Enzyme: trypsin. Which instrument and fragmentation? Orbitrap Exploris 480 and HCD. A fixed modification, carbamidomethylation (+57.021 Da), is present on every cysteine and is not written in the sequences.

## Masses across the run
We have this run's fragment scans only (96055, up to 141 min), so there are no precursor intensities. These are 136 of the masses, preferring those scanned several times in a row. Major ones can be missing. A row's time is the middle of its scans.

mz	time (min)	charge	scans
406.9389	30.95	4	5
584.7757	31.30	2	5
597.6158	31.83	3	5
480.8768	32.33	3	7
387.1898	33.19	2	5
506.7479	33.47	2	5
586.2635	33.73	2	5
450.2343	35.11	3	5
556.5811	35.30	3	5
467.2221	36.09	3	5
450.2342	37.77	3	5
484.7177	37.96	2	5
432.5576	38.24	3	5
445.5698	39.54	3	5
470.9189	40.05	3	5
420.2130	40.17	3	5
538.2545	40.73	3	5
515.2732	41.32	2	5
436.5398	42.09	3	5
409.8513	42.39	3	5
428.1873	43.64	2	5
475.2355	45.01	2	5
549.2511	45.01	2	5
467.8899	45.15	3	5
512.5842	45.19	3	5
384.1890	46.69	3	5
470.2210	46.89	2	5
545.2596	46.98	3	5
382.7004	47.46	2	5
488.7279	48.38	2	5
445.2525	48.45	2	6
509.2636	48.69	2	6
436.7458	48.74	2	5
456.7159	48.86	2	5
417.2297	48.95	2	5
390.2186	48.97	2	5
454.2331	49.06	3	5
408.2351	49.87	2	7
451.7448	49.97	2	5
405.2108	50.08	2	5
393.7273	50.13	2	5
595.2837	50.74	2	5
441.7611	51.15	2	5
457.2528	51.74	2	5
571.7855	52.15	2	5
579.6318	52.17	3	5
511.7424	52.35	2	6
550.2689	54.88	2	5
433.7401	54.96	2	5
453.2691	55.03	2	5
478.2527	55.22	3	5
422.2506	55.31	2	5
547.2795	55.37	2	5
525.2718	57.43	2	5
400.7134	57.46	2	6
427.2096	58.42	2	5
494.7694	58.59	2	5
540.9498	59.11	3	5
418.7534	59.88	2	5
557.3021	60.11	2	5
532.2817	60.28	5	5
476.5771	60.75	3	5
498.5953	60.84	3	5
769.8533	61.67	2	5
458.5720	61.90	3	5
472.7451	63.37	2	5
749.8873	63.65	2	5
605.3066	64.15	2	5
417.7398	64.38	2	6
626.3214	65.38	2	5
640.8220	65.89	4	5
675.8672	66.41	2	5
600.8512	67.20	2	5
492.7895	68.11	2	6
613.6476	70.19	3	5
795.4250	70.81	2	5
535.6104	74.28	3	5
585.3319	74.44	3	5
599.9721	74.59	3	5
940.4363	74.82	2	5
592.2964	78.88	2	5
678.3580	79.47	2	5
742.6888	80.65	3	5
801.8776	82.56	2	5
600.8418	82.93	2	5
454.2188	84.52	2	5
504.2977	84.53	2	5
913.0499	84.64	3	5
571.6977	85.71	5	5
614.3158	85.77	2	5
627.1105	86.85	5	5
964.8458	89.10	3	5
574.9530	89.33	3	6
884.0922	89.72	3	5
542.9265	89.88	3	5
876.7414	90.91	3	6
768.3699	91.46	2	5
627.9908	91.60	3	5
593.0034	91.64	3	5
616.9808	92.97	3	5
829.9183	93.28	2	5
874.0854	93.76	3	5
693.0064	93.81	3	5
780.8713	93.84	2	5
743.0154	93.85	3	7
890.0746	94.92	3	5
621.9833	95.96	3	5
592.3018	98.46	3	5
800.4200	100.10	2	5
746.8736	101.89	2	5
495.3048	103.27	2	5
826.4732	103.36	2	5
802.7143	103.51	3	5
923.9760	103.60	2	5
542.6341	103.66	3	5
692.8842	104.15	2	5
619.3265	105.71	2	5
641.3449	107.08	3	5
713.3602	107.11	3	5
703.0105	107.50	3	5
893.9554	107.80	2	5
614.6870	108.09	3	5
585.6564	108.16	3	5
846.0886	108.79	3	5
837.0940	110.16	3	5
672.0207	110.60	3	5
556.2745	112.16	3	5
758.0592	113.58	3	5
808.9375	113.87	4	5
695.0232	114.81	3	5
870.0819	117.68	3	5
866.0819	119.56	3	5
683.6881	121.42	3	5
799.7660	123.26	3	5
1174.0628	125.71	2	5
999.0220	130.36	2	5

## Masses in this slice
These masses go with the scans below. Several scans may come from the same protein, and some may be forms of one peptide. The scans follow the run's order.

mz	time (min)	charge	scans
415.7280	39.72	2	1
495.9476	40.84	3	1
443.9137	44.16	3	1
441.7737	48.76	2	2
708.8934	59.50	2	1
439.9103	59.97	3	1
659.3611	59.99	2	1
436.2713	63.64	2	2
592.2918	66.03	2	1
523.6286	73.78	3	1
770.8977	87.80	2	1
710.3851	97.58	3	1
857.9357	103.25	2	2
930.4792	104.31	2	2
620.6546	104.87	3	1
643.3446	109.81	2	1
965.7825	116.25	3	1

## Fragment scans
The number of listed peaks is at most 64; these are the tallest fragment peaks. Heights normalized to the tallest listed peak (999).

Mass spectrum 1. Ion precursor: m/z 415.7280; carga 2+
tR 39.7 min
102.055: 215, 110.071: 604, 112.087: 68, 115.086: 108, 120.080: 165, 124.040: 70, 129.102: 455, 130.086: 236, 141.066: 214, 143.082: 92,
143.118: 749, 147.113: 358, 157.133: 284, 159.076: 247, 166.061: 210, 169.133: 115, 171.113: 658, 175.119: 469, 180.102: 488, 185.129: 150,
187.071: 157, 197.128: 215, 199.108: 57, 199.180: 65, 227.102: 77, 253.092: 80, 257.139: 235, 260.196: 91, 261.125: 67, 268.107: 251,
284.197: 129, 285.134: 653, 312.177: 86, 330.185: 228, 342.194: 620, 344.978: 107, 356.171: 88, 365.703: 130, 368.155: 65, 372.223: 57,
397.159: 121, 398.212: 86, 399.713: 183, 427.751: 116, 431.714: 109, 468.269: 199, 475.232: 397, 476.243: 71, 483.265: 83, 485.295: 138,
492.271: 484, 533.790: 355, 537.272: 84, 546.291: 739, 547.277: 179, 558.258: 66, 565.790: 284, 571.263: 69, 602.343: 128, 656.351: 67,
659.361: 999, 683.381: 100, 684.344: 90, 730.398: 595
Top candidate: FHAGTGLK (0.98)
Source protein: Phosphoribosylamine--glycine ligase (purD, Q1MKR0, Rhizobium johnstonii)
What each peak is:
| m/z | ion |
|---|---|
| 147.11 | y1 |
| 260.20 | y2 |
| 683.38 | y7 |
| 342.19 | y7^2 |
| 285.13 | b2 |
| 356.17 | b3 |
| 571.26 | b6 |
| 684.34 | b7 |
| 129.10 | y1-H2O |
| 130.09 | y1-NH3 |
| 257.14 | a2 |
| 656.35 | a7 |
| 110.07 | immonium H |
| 120.08 | immonium F |

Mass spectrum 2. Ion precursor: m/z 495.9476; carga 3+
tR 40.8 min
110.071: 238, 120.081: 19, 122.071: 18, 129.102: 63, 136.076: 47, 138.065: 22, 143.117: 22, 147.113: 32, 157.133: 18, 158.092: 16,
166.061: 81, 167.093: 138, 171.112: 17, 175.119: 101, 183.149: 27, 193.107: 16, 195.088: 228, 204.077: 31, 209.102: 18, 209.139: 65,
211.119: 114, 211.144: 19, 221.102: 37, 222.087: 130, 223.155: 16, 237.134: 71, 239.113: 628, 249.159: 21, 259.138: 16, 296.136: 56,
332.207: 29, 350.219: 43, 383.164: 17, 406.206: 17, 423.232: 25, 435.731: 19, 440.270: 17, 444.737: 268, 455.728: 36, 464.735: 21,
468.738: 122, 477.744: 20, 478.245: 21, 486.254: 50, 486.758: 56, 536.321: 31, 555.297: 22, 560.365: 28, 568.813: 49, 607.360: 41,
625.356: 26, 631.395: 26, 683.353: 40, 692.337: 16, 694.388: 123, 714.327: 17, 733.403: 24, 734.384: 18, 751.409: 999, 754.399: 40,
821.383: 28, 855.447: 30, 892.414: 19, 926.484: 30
Top candidate: HVLPLATAQDHKR (0.99)
Source protein: Phosphoribosylamine--glycine ligase (purD, Q1MKR0, Rhizobium johnstonii)
What each peak is:
| m/z | ion |
|---|---|
| 175.12 | y1 |
| 440.27 | y3 |
| 555.30 | y4 |
| 683.35 | y5 |
| 754.40 | y6 |
| 855.45 | y7 |
| 926.48 | y8 |
| 568.81 | y10^2 |
| 625.36 | y11^2 |
| 237.13 | b2 |
| 350.22 | b3 |
| 560.37 | b5 |
| 631.40 | b6 |
| 158.09 | y1-NH3 |
| 332.21 | b3-H2O |
| 209.14 | a2 |
| 110.07 | immonium H |
Another precursor seems to contribute: THGSALFTR (2+, m/z 495.26): b2 239.11, b3 296.14, y4 536.32, y5 607.36, y6 694.39, y7 751.41

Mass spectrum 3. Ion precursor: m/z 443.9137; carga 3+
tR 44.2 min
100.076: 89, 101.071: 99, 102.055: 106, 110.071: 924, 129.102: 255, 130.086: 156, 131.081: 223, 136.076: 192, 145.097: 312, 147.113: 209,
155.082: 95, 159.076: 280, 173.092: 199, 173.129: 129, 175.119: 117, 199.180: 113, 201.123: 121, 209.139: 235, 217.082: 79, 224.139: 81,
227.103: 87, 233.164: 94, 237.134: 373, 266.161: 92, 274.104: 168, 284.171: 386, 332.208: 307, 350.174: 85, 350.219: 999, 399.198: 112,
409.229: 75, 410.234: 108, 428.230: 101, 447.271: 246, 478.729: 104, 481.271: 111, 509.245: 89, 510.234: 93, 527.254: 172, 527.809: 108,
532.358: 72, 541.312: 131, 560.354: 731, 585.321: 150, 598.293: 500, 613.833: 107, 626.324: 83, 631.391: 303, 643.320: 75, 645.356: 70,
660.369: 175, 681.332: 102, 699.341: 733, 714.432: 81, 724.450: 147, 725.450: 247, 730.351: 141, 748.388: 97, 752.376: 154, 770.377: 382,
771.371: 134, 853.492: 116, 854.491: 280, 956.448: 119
Against scan 2, the neutral mass is about 156.10 Da lighter. Shared peaks include scan 2's b2, b3, b5 and b6. Shifted by that mass: scan 2's y3 to 284.17 (y2 here), y4 to 399.20 (y3 here), y5 to 527.25 (y4 here), y6 to 598.29 (y5 here), y7 to 699.34 (y6 here).
Top candidate: HVLPLATAQDHK (0.99)
Source protein: Phosphoribosylamine--glycine ligase (purD, Q1MKR0, Rhizobium johnstonii)
What each peak is:
| m/z | ion |
|---|---|
| 147.11 | y1 |
| 284.17 | y2 |
| 399.20 | y3 |
| 527.25 | y4 |
| 598.29 | y5 |
| 699.34 | y6 |
| 350.17 | y6^2 |
| 770.38 | y7 |
| 237.13 | b2 |
| 350.22 | b3 |
| 447.27 | b4 |
| 224.14 | b4^2 |
| 560.35 | b5 |
| 631.39 | b6 |
| 129.10 | y1-H2O |
| 130.09 | y1-NH3 |
| 266.16 | y2-H2O |
| 509.25 | y4-H2O |
| 510.23 | y4-NH3 |
| 681.33 | y6-H2O |
| 332.21 | b3-H2O |
| 714.43 | b7-H2O |
| 209.14 | a2 |
| 532.36 | a5 |
| 145.10 | int. AT-CO |
| 155.08 | int. AT-H2O |
| 173.09 | int. AT |
| 101.07 | immonium Q |
| 110.07 | immonium H |

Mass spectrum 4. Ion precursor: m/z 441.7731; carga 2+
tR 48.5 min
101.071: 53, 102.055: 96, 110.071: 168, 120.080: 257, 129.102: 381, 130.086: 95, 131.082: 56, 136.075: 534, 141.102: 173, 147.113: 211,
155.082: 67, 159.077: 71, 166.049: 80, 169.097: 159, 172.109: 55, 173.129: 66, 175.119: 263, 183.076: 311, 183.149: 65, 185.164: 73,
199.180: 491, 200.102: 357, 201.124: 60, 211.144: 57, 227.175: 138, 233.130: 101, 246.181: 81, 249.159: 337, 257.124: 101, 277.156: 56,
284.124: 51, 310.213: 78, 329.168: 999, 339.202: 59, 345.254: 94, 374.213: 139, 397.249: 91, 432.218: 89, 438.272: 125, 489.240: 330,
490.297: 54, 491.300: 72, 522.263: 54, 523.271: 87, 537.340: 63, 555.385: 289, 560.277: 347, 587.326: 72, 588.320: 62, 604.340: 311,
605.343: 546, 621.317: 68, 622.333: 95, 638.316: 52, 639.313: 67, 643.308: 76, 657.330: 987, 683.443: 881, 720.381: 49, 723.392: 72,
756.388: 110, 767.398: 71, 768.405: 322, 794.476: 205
Top candidate: AQGAPIVVK (0.99)
Source protein: Phosphoribosylamine--glycine ligase (purD, Q1MKR0, Rhizobium johnstonii)
What each peak is:
| m/z | ion |
|---|---|
| 147.11 | y1 |
| 246.18 | y2 |
| 555.39 | y5 |
| 683.44 | y7 |
| 200.10 | b2 |
| 257.12 | b3 |
| 129.10 | y1-H2O |
| 130.09 | y1-NH3 |
| 794.48 | y8-NH3 |
| 183.08 | b2-NH3 |
| 172.11 | a2 |
| 310.21 | int. PIV |
| 339.20 | int. GAPI |
| 101.07 | immonium Q |

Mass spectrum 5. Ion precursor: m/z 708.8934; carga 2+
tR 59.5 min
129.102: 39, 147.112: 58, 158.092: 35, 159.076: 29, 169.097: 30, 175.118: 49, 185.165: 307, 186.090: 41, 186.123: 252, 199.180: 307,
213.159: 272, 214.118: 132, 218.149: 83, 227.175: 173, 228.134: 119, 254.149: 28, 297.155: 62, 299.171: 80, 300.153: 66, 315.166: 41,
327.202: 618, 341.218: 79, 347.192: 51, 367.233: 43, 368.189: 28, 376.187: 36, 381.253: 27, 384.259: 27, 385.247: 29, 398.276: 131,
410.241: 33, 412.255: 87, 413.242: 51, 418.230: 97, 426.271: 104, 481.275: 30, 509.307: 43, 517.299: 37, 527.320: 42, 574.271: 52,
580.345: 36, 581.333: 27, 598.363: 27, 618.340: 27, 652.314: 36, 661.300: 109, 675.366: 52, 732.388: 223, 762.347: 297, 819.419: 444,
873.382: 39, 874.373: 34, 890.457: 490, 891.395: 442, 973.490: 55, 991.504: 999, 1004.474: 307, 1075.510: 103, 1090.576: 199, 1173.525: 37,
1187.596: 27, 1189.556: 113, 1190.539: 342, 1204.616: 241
Top candidate: VLNVTASGGTVAEAK (0.90)
Source protein: Phosphoribosylamine--glycine ligase (purD, Q1MKR0, Rhizobium johnstonii)
What each peak is:
| m/z | ion |
|---|---|
| 147.11 | y1 |
| 218.15 | y2 |
| 347.19 | y3 |
| 418.23 | y4 |
| 517.30 | y5 |
| 618.34 | y6 |
| 675.37 | y7 |
| 732.39 | y8 |
| 819.42 | y9 |
| 890.46 | y10 |
| 991.50 | y11 |
| 1090.58 | y12 |
| 1204.62 | y13 |
| 213.16 | b2 |
| 327.20 | b3 |
| 426.27 | b4 |
| 527.32 | b5 |
| 129.10 | y1-H2O |
| 973.49 | y11-H2O |
| 1187.60 | y13-NH3 |
| 509.31 | b5-H2O |
| 580.35 | b6-H2O |
| 581.33 | b6-NH3 |
| 185.17 | a2 |
| 398.28 | a4 |
| 159.08 | int. AS |
| 186.12 | int. NV-CO |
| 214.12 | int. NV |
| 228.13 | int. LN |
| 297.16 | int. NVT-H2O |
| 300.15 | int. VAE |
| 315.17 | int. NVT |
Another precursor seems to contribute: ILNALETSNNGNR (2+, m/z 708.36): y1 175.12, b2 227.18, b3 341.22, b4 412.26, y5 574.27, y6 661.30, y7 762.35, y8 891.40, y9 1004.47, y10 1075.51, y11 1189.56

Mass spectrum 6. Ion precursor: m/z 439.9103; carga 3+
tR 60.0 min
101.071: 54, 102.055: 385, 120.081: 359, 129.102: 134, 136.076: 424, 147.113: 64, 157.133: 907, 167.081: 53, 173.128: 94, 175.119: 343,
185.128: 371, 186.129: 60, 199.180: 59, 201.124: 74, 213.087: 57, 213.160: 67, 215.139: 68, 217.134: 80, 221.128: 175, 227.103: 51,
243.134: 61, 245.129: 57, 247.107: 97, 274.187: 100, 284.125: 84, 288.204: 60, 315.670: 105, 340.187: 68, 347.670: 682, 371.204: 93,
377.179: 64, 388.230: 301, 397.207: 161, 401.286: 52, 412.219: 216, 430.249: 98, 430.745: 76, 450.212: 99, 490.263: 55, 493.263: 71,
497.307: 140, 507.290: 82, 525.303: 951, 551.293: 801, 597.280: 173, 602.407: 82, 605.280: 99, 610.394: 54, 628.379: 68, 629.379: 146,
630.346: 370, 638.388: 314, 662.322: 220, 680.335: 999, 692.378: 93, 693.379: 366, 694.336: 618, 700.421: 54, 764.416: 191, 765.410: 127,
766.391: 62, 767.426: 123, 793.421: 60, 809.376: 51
Top candidate: KGPELIEYNVR (0.99)
Source protein: Phosphoribosylamine--glycine ligase (purD, Q1MKR0, Rhizobium johnstonii)
What each peak is:
| m/z | ion |
|---|---|
| 175.12 | y1 |
| 274.19 | y2 |
| 388.23 | y3 |
| 551.29 | y4 |
| 680.34 | y5 |
| 793.42 | y6 |
| 412.22 | b4 |
| 525.30 | b5 |
| 638.39 | b6 |
| 767.43 | b7 |
| 371.20 | y3-NH3 |
| 662.32 | y5-H2O |
| 507.29 | b5-H2O |
| 497.31 | a5 |
| 610.39 | a6 |
| 215.14 | int. EL-CO |
| 227.10 | int. PE |
| 243.13 | int. EL |
| 284.13 | int. GPE |
| 340.19 | int. PEL |
| 377.18 | int. YNV |
| 397.21 | int. GPEL |
| 102.06 | immonium E |
| 136.08 | immonium Y |

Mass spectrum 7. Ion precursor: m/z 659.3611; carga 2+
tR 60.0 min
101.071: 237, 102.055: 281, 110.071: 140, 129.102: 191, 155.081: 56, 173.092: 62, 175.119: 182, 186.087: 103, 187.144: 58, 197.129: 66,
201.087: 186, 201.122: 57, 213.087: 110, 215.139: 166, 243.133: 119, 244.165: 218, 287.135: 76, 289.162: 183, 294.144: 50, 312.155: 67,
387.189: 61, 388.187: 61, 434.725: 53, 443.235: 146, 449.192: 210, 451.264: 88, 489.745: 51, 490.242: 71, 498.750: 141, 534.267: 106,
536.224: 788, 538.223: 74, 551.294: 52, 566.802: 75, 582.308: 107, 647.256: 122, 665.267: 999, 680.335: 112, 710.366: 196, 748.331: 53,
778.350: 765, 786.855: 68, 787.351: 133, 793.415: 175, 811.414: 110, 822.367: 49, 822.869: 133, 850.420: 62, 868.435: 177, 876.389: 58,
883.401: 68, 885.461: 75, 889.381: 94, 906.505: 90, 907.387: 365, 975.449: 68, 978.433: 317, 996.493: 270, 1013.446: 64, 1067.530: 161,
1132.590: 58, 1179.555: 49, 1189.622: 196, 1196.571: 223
The same neutral mass as scan 6, in a different charge state and at about the same time. The peaks in common include that scan's y1, y4, y5 and y6.
Top candidate: KGPELIEYNVR (0.90)
Source protein: Phosphoribosylamine--glycine ligase (purD, Q1MKR0, Rhizobium johnstonii)
What each peak is:
| m/z | ion |
|---|---|
| 175.12 | y1 |
| 551.29 | y4 |
| 680.34 | y5 |
| 793.42 | y6 |
| 906.51 | y7 |
| 1132.59 | y9 |
| 566.80 | y9^2 |
| 1189.62 | y10 |
| 534.27 | y4-NH3 |
| 102.06 | immonium E |
Another precursor seems to contribute: LTVHMQTGQAELESCGGR (3+, m/z 658.64): b2 215.14, y3 289.16, y4 449.19, b4 451.26, y5 536.22, b5 582.31, y6 665.27, b6 710.37, y7 778.35, b7 811.41, b8 868.44, y8 907.39, y9 978.43, b9 996.49, b10 1067.53, b11 1196.57

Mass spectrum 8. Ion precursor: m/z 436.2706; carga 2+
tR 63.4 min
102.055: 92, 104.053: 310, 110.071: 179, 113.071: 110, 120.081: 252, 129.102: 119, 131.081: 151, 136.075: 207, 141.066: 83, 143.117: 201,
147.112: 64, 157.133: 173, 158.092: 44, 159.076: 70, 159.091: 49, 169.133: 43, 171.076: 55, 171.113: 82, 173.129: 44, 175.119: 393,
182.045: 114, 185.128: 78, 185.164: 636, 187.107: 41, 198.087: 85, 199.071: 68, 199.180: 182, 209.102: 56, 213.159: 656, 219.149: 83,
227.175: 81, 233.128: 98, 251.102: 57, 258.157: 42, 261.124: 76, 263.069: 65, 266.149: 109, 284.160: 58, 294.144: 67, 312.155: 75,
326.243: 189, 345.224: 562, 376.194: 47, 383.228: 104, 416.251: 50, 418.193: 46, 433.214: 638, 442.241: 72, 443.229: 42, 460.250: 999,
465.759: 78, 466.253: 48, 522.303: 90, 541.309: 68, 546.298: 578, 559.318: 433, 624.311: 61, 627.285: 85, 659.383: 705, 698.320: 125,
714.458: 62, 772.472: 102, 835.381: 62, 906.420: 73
Top candidate: VLLIGSGGR (0.99)
Source protein: Phosphoribosylamine--glycine ligase (purD, Q1MKR0, Rhizobium johnstonii)
What each peak is:
| m/z | ion |
|---|---|
| 175.12 | y1 |
| 376.19 | y4 |
| 433.21 | y5 |
| 546.30 | y6 |
| 659.38 | y7 |
| 772.47 | y8 |
| 213.16 | b2 |
| 326.24 | b3 |
| 158.09 | y1-NH3 |
| 185.16 | a2 |
Another precursor seems to contribute: GTGLMPYLAHAGEEHR (4+, m/z 435.46): b2 159.08, y5 627.29, y6 698.32, y7 835.38, y8 906.42

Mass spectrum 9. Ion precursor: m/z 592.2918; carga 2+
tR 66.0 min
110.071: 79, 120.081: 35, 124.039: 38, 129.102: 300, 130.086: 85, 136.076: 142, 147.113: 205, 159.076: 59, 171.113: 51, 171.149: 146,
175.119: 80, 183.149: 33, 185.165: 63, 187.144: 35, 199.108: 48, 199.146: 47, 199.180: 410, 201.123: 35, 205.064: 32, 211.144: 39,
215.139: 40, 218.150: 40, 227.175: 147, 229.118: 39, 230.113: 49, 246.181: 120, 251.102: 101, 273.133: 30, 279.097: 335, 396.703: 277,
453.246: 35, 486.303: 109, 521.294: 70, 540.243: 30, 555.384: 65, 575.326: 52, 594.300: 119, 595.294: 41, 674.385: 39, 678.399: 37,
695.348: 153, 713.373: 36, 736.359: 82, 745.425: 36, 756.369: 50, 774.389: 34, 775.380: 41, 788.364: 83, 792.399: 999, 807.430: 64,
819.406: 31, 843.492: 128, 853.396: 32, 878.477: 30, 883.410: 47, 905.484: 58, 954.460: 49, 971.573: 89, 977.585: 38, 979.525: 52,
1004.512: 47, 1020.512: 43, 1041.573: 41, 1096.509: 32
Top candidate: YDIPTGAYQR (0.99)
Source protein: Phosphoribosylamine--glycine ligase (purD, Q1MKR0, Rhizobium johnstonii)
What each peak is:
| m/z | ion |
|---|---|
| 175.12 | y1 |
| 594.30 | y5 |
| 695.35 | y6 |
| 792.40 | y7 |
| 396.70 | y7^2 |
| 905.48 | y8 |
| 453.25 | y8^2 |
| 1020.51 | y9 |
| 279.10 | b2 |
| 774.39 | y7-H2O |
| 775.38 | y7-NH3 |
| 251.10 | a2 |
| 159.08 | int. TG |
| 171.11 | int. PT-CO |
| 183.15 | int. IP-CO |
| 199.11 | int. PT |
| 201.12 | int. DI-CO |
| 211.14 | int. IP |
| 229.12 | int. DI |
| 230.11 | int. TGA |
| 136.08 | immonium Y |

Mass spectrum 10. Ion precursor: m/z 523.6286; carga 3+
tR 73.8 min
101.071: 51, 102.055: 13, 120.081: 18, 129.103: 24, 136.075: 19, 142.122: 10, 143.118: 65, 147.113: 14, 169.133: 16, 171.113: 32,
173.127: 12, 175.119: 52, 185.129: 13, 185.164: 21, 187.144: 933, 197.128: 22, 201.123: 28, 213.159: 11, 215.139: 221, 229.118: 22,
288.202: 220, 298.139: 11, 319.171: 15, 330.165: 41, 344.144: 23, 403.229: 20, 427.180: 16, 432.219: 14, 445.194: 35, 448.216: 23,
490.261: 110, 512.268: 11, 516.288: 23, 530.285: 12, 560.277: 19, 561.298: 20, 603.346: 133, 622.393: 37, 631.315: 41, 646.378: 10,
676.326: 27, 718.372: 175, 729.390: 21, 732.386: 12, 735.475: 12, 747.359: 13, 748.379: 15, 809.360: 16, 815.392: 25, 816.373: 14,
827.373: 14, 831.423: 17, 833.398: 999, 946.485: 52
Top candidate: SKVPPIISADLEGSR (0.90)
Source protein: beta-N-acetylhexosaminidase (RL4489, Q1MAR3, Rhizobium johnstonii)
What each peak is:
| m/z | ion |
|---|---|
| 175.12 | y1 |
| 319.17 | y3 |
| 448.22 | y4 |
| 561.30 | y5 |
| 676.33 | y6 |
| 747.36 | y7 |
| 622.39 | b6 |
| 735.48 | b7 |
| 102.06 | immonium E |
Another precursor seems to contribute: TLDDLSDIR (2+, m/z 524.27): b2 215.14, y2 288.20, b3 330.17, y3 403.23, b4 445.19, y4 490.26, y5 603.35, y6 718.37, y7 833.40, y8 946.49

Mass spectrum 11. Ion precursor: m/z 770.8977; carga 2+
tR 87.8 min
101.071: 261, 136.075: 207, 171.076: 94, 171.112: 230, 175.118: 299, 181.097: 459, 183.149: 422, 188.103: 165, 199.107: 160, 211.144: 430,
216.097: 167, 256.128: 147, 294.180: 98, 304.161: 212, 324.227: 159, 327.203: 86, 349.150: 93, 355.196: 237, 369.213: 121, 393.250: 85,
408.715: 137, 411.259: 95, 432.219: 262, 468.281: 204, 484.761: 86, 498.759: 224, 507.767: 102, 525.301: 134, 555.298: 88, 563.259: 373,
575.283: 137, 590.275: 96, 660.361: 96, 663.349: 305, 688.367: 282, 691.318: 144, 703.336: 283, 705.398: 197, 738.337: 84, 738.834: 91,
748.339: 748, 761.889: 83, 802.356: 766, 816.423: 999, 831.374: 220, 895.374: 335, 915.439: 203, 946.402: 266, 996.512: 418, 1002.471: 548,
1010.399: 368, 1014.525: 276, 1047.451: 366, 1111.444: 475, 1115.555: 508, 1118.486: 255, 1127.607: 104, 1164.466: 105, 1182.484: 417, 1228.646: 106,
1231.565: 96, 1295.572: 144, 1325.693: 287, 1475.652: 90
Top candidate: NTPILSLPDAGEGEK (0.99)
Source protein: Phosphoribosylamine--glycine ligase (purD, Q1MKR0, Rhizobium johnstonii)
What each peak is:
| m/z | ion |
|---|---|
| 590.28 | y6 |
| 802.36 | y8 |
| 915.44 | y9 |
| 1002.47 | y10 |
| 1115.56 | y11 |
| 1228.65 | y12 |
| 1325.69 | y13 |
| 663.35 | y13^2 |
| 216.10 | b2 |
| 188.10 | a2 |
| 761.89 | precursor-H2O^2 |
| 324.23 | int. PIL |
| 411.26 | int. PILS |
Another precursor seems to contribute: IPSAVGYQPTLATDM(ox)GQMQER (3+, m/z 770.37): y1 175.12, b2 211.14, y2 304.16, b4 369.21, y3 432.22, b5 468.28, b6 525.30, y4 563.26, b7 688.37, y5 691.32, y6 748.34, b8 816.42, y7 895.37, y8 1010.40, b10 1014.53, y9 1111.44, b11 1127.61, y10 1182.48, y11 1295.57

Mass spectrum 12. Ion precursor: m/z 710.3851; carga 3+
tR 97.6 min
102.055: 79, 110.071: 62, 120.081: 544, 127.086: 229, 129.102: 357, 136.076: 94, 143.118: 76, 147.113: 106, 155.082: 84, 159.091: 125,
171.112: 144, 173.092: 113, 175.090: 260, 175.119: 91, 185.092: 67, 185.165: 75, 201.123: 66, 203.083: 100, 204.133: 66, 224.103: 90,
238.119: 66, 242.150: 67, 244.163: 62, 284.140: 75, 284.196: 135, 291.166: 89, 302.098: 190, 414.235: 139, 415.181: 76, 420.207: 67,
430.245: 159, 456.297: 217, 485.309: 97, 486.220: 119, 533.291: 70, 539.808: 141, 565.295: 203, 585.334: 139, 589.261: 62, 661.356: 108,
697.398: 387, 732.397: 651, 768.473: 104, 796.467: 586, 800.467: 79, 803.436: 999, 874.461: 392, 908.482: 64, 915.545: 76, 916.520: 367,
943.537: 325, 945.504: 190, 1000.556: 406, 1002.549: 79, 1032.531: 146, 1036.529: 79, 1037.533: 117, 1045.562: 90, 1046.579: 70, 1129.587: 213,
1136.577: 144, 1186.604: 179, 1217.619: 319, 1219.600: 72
Top candidate: LRADGLAVFGPSAAAAQLEGSK (0.99)
Source protein: Phosphoribosylamine--glycine ligase (purD, Q1MKR0, Rhizobium johnstonii)
What each peak is:
| m/z | ion |
|---|---|
| 147.11 | y1 |
| 291.17 | y3 |
| 420.21 | y4 |
| 533.29 | y5 |
| 661.36 | y6 |
| 874.46 | y9 |
| 945.50 | y10 |
| 1032.53 | y11 |
| 1129.59 | y12 |
| 565.30 | y12^2 |
| 1186.60 | y13 |
| 697.40 | b7 |
| 796.47 | b8 |
| 943.54 | b9 |
| 1000.56 | b10 |
| 129.10 | y1-H2O |
| 127.09 | b2-NH3^2 |
| 768.47 | a8 |
| 915.55 | a9 |
| 143.12 | int. GL-CO |
| 155.08 | int. GP |
| 171.11 | int. GL |
| 185.09 | int. PS |
| 242.15 | int. QL |
| 284.20 | int. LAV |
| 102.06 | immonium E |
| 120.08 | immonium F |

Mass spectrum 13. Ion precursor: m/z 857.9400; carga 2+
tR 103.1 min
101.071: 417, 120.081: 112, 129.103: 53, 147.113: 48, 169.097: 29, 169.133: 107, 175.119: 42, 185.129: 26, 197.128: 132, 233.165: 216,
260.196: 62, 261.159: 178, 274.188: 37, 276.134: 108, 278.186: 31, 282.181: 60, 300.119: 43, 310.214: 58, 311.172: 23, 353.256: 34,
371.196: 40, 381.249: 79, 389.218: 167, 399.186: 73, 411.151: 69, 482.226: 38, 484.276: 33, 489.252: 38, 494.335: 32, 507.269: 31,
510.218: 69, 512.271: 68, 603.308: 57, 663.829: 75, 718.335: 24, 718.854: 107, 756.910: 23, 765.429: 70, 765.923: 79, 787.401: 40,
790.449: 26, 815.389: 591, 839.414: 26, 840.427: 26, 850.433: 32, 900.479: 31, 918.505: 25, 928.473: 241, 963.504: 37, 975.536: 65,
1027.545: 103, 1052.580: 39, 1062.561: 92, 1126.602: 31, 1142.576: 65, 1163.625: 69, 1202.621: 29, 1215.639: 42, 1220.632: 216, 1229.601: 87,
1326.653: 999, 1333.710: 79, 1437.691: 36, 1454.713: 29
Top candidate: LFQPSDVLPDEAEVR (0.99)
Source protein: beta-N-acetylhexosaminidase (RL4489, Q1MAR3, Rhizobium johnstonii)
What each peak is:
| m/z | ion |
|---|---|
| 175.12 | y1 |
| 274.19 | y2 |
| 603.31 | y5 |
| 718.34 | y6 |
| 815.39 | y7 |
| 928.47 | y8 |
| 1027.55 | y9 |
| 1142.58 | y10 |
| 1229.60 | y11 |
| 1326.65 | y12 |
| 663.83 | y12^2 |
| 1454.71 | y13 |
| 261.16 | b2 |
| 389.22 | b3 |
| 787.40 | b7 |
| 900.48 | b8 |
| 1437.69 | y13-NH3 |
| 718.85 | y13-H2O^2 |
| 233.17 | a2 |
| 276.13 | int. FQ |
| 300.12 | int. PSD |
| 310.21 | int. VLP |
| 399.19 | int. PSDV |
| 512.27 | int. PSDVL |
| 101.07 | immonium Q |
| 120.08 | immonium F |
Another precursor seems to contribute: LAPVIGTSGGAASMAAVLK (2+, m/z 857.48): y1 147.11, b2 185.13, y2 260.20, b3 282.18, b4 381.25, b5 494.34, y8 790.45, y10 918.51, y11 975.54, y12 1062.56, y14 1220.63, y15 1333.71

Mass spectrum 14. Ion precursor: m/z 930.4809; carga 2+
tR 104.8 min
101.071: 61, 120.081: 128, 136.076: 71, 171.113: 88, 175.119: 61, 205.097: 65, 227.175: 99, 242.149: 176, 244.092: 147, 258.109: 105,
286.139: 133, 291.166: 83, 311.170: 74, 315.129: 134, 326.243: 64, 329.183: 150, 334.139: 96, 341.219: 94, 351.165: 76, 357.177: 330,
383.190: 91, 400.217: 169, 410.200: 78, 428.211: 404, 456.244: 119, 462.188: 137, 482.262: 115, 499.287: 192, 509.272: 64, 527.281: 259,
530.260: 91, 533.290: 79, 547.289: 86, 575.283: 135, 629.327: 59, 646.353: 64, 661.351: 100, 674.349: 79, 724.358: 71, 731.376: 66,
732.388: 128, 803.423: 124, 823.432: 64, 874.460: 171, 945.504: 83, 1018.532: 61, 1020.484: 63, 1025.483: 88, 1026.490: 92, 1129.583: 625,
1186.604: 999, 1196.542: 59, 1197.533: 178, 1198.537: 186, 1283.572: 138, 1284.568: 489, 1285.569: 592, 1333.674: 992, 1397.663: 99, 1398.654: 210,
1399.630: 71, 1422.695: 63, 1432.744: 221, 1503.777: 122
Against scan 12, the neutral mass is about 269.19 Da lighter. The peaks in common include that scan's y3, y5, y6, y9, y10, y12 and y13. Moved by the same mass: scan 12's b7 to 428.21 (b5 here), b8 to 527.28 (b6 here), b9 to 674.35 (b7 here), b10 to 731.38 (b8 here).
Top candidate: ADGLAVFGPSAAAAQLEGSK (0.99)
Source protein: Phosphoribosylamine--glycine ligase (purD, Q1MKR0, Rhizobium johnstonii)
What each peak is:
| m/z | ion |
|---|---|
| 291.17 | y3 |
| 533.29 | y5 |
| 661.35 | y6 |
| 732.39 | y7 |
| 803.42 | y8 |
| 874.46 | y9 |
| 945.50 | y10 |
| 1129.58 | y12 |
| 1186.60 | y13 |
| 1333.67 | y14 |
| 1432.74 | y15 |
| 1503.78 | y16 |
| 244.09 | b3 |
| 357.18 | b4 |
| 428.21 | b5 |
| 527.28 | b6 |
| 674.35 | b7 |
| 731.38 | b8 |
| 410.20 | b5-H2O |
| 509.27 | b6-H2O |
| 329.18 | a4 |
| 400.22 | a5 |
| 499.29 | a6 |
| 646.35 | a7 |
| 171.11 | int. GL |
| 205.10 | int. FG |
| 242.15 | int. QL |
| 286.14 | int. DGL |
| 341.22 | int. GLAV |
| 101.07 | immonium Q |
| 120.08 | immonium F |

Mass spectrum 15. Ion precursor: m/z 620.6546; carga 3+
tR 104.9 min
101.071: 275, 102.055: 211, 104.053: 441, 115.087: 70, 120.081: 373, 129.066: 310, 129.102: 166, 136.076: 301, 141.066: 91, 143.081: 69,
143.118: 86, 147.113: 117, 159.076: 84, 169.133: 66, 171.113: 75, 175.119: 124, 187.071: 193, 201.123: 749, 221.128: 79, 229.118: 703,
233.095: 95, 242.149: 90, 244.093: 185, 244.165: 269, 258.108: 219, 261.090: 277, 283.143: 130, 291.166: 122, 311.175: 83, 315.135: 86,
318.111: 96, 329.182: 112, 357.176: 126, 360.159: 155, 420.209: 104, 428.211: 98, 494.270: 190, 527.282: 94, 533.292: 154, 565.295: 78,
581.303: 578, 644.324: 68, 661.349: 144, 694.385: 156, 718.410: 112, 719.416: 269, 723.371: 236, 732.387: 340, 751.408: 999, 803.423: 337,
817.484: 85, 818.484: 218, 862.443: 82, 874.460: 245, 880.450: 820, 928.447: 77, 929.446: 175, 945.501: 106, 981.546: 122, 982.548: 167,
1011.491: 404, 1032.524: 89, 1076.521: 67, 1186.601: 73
Same neutral mass as scan 14, at another charge and at about the same time. Recurring here: that scan's y3, y5, y6, y7, y8, y9, y10 and y13.
Top candidate: ADGLAVFGPSAAAAQLEGSK (0.99)
Source protein: Phosphoribosylamine--glycine ligase (purD, Q1MKR0, Rhizobium johnstonii)
What each peak is:
| m/z | ion |
|---|---|
| 147.11 | y1 |
| 291.17 | y3 |
| 420.21 | y4 |
| 533.29 | y5 |
| 661.35 | y6 |
| 732.39 | y7 |
| 803.42 | y8 |
| 874.46 | y9 |
| 945.50 | y10 |
| 1032.52 | y11 |
| 565.30 | y12^2 |
| 1186.60 | y13 |
| 187.07 | b2 |
| 244.09 | b3 |
| 357.18 | b4 |
| 428.21 | b5 |
| 527.28 | b6 |
| 129.10 | y1-H2O |
| 644.32 | y6-NH3 |
| 159.08 | a2 |
| 329.18 | a4 |
| 242.15 | int. GLA |
| 101.07 | immonium Q |
| 102.06 | immonium E |
| 120.08 | immonium F |

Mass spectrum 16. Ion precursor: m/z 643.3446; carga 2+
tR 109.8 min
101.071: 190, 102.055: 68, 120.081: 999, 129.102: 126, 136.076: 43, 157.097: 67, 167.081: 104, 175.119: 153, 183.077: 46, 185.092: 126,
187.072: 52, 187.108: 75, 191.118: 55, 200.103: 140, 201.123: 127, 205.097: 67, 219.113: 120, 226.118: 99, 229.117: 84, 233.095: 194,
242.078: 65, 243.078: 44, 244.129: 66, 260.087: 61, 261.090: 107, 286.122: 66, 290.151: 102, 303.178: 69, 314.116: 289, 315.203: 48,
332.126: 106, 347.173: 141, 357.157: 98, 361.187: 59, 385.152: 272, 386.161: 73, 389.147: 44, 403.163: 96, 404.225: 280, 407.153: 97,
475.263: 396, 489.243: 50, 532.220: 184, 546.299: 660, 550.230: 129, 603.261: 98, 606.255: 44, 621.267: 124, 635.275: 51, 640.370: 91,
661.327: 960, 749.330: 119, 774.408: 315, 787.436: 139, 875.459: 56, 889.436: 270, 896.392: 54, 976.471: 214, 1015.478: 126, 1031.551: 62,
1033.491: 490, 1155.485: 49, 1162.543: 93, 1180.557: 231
Top candidate: DVNGIFPLDPAK (0.90)
Source protein: beta-N-acetylhexosaminidase (RL4489, Q1MAR3, Rhizobium johnstonii)
What each peak is:
| m/z | ion |
|---|---|
| 315.20 | y3 |
| 640.37 | y6 |
| 787.44 | y7 |
| 386.16 | b4 |
| 129.10 | y1-H2O |
| 201.12 | y2-NH3 |
| 187.11 | a2 |
| 120.08 | immonium F |
Another precursor seems to contribute: EMAAFAQFGSDLDAATQR (3+, m/z 643.63): y1 175.12, b2 261.09, y2 303.18, b3 332.13, b4 403.16, y3 404.23, y4 475.26, y5 546.30, b5 550.23, b6 621.27, y6 661.33, b7 749.33, y7 774.41, y8 889.44, b8 896.39, y9 976.47, y10 1033.49, b11 1155.49, y11 1180.56

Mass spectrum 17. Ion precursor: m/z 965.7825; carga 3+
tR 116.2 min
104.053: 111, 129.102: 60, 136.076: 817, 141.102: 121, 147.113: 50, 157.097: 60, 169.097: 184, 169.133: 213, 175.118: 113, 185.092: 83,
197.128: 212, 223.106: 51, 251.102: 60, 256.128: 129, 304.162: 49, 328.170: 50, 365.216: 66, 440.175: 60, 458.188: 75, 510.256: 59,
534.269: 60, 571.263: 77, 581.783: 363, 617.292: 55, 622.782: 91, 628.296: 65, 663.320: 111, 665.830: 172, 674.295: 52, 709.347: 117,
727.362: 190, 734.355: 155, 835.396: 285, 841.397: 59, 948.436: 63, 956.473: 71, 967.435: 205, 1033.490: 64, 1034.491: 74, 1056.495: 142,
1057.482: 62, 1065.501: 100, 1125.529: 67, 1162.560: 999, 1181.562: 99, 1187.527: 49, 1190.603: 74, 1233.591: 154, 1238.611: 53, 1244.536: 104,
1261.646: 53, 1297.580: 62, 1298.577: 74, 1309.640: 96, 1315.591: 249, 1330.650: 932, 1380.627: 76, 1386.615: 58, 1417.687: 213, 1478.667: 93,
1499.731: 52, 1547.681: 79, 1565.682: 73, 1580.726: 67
Top candidate: VGEGDIGVNTGGMGAYSPAPVMTAEMVER (0.99)
Source protein: Phosphoribosylamine--glycine ligase (purD, Q1MKR0, Rhizobium johnstonii)
What each peak is:
| m/z | ion |
|---|---|
| 175.12 | y1 |
| 304.16 | y2 |
| 534.27 | y4 |
| 663.32 | y5 |
| 734.36 | y6 |
| 835.40 | y7 |
| 1065.50 | y9 |
| 1162.56 | y10 |
| 581.78 | y10^2 |
| 1233.59 | y11 |
| 617.29 | y11^2 |
| 1330.65 | y12 |
| 665.83 | y12^2 |
| 1417.69 | y13 |
| 709.35 | y13^2 |
| 1580.73 | y14 |
| 157.10 | b2 |
| 458.19 | b5 |
| 571.26 | b6 |
| 628.30 | b7 |
| 727.36 | b8 |
| 841.40 | b9 |
| 1056.50 | b12 |
| 1187.53 | b13 |
| 1244.54 | b14 |
| 1315.59 | b15 |
| 1478.67 | b16 |
| 1565.68 | b17 |
| 948.44 | y8-H2O |
| 1125.53 | y22-H2O^2 |
| 440.18 | b5-H2O |
| 1297.58 | b15-H2O |
| 1298.58 | b15-NH3 |
| 1547.68 | b17-H2O |
| 129.10 | a2 |
| 141.10 | int. PA-CO |
| 169.10 | int. PA |
| 169.13 | int. PV-CO |
| 185.09 | int. SP |
| 197.13 | int. PV |
| 223.11 | int. YS-CO |
| 251.10 | int. YS |
| 256.13 | int. SPA |
| 328.17 | int. PVM |
| 365.22 | int. PAPV |
| 104.05 | immonium M |
| 136.08 | immonium Y |

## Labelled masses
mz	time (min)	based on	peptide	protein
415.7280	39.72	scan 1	FHAGTGLK	purD
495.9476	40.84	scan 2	HVLPLATAQDHKR	purD
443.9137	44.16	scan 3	HVLPLATAQDHK	purD
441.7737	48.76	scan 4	AQGAPIVVK	purD
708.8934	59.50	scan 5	VLNVTASGGTVAEAK	purD
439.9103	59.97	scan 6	KGPELIEYNVR	purD
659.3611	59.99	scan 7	KGPELIEYNVR	purD
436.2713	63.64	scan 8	VLLIGSGGR	purD
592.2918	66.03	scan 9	YDIPTGAYQR	purD
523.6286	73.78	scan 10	SKVPPIISADLEGSR	beta-N-acetylhexosaminidase (Q1MAR3)
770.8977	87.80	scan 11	NTPILSLPDAGEGEK	purD
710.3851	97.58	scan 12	LRADGLAVFGPSAAAAQLEGSK	purD
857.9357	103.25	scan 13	LFQPSDVLPDEAEVR	beta-N-acetylhexosaminidase (Q1MAR3)
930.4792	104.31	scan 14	ADGLAVFGPSAAAAQLEGSK	purD
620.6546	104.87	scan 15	ADGLAVFGPSAAAAQLEGSK	purD
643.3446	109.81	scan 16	DVNGIFPLDPAK	beta-N-acetylhexosaminidase (Q1MAR3)
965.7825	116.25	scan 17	VGEGDIGVNTGGMGAYSPAPVMTAEMVER	purD

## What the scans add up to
- Scans 1, 2, 3, 4, 5, 6, 7, 8, 9, 11, 12, 14, 15 and 17: 12 peptides of Phosphoribosylamine--glycine ligase (purD, Q1MKR0, Rhizobium johnstonii). These scans cover residues 3-11, 82-103, 113-122, 135-143, 202-243, 276-286, 344-358, 360-367 and 378-392 of its 425 residues.
- Scans 10, 13 and 16: 3 peptides of beta-N-acetylhexosaminidase (RL4489, Q1MAR3, Rhizobium johnstonii). These scans cover residues 84-98, 356-370 and 395-406 of its 559 residues.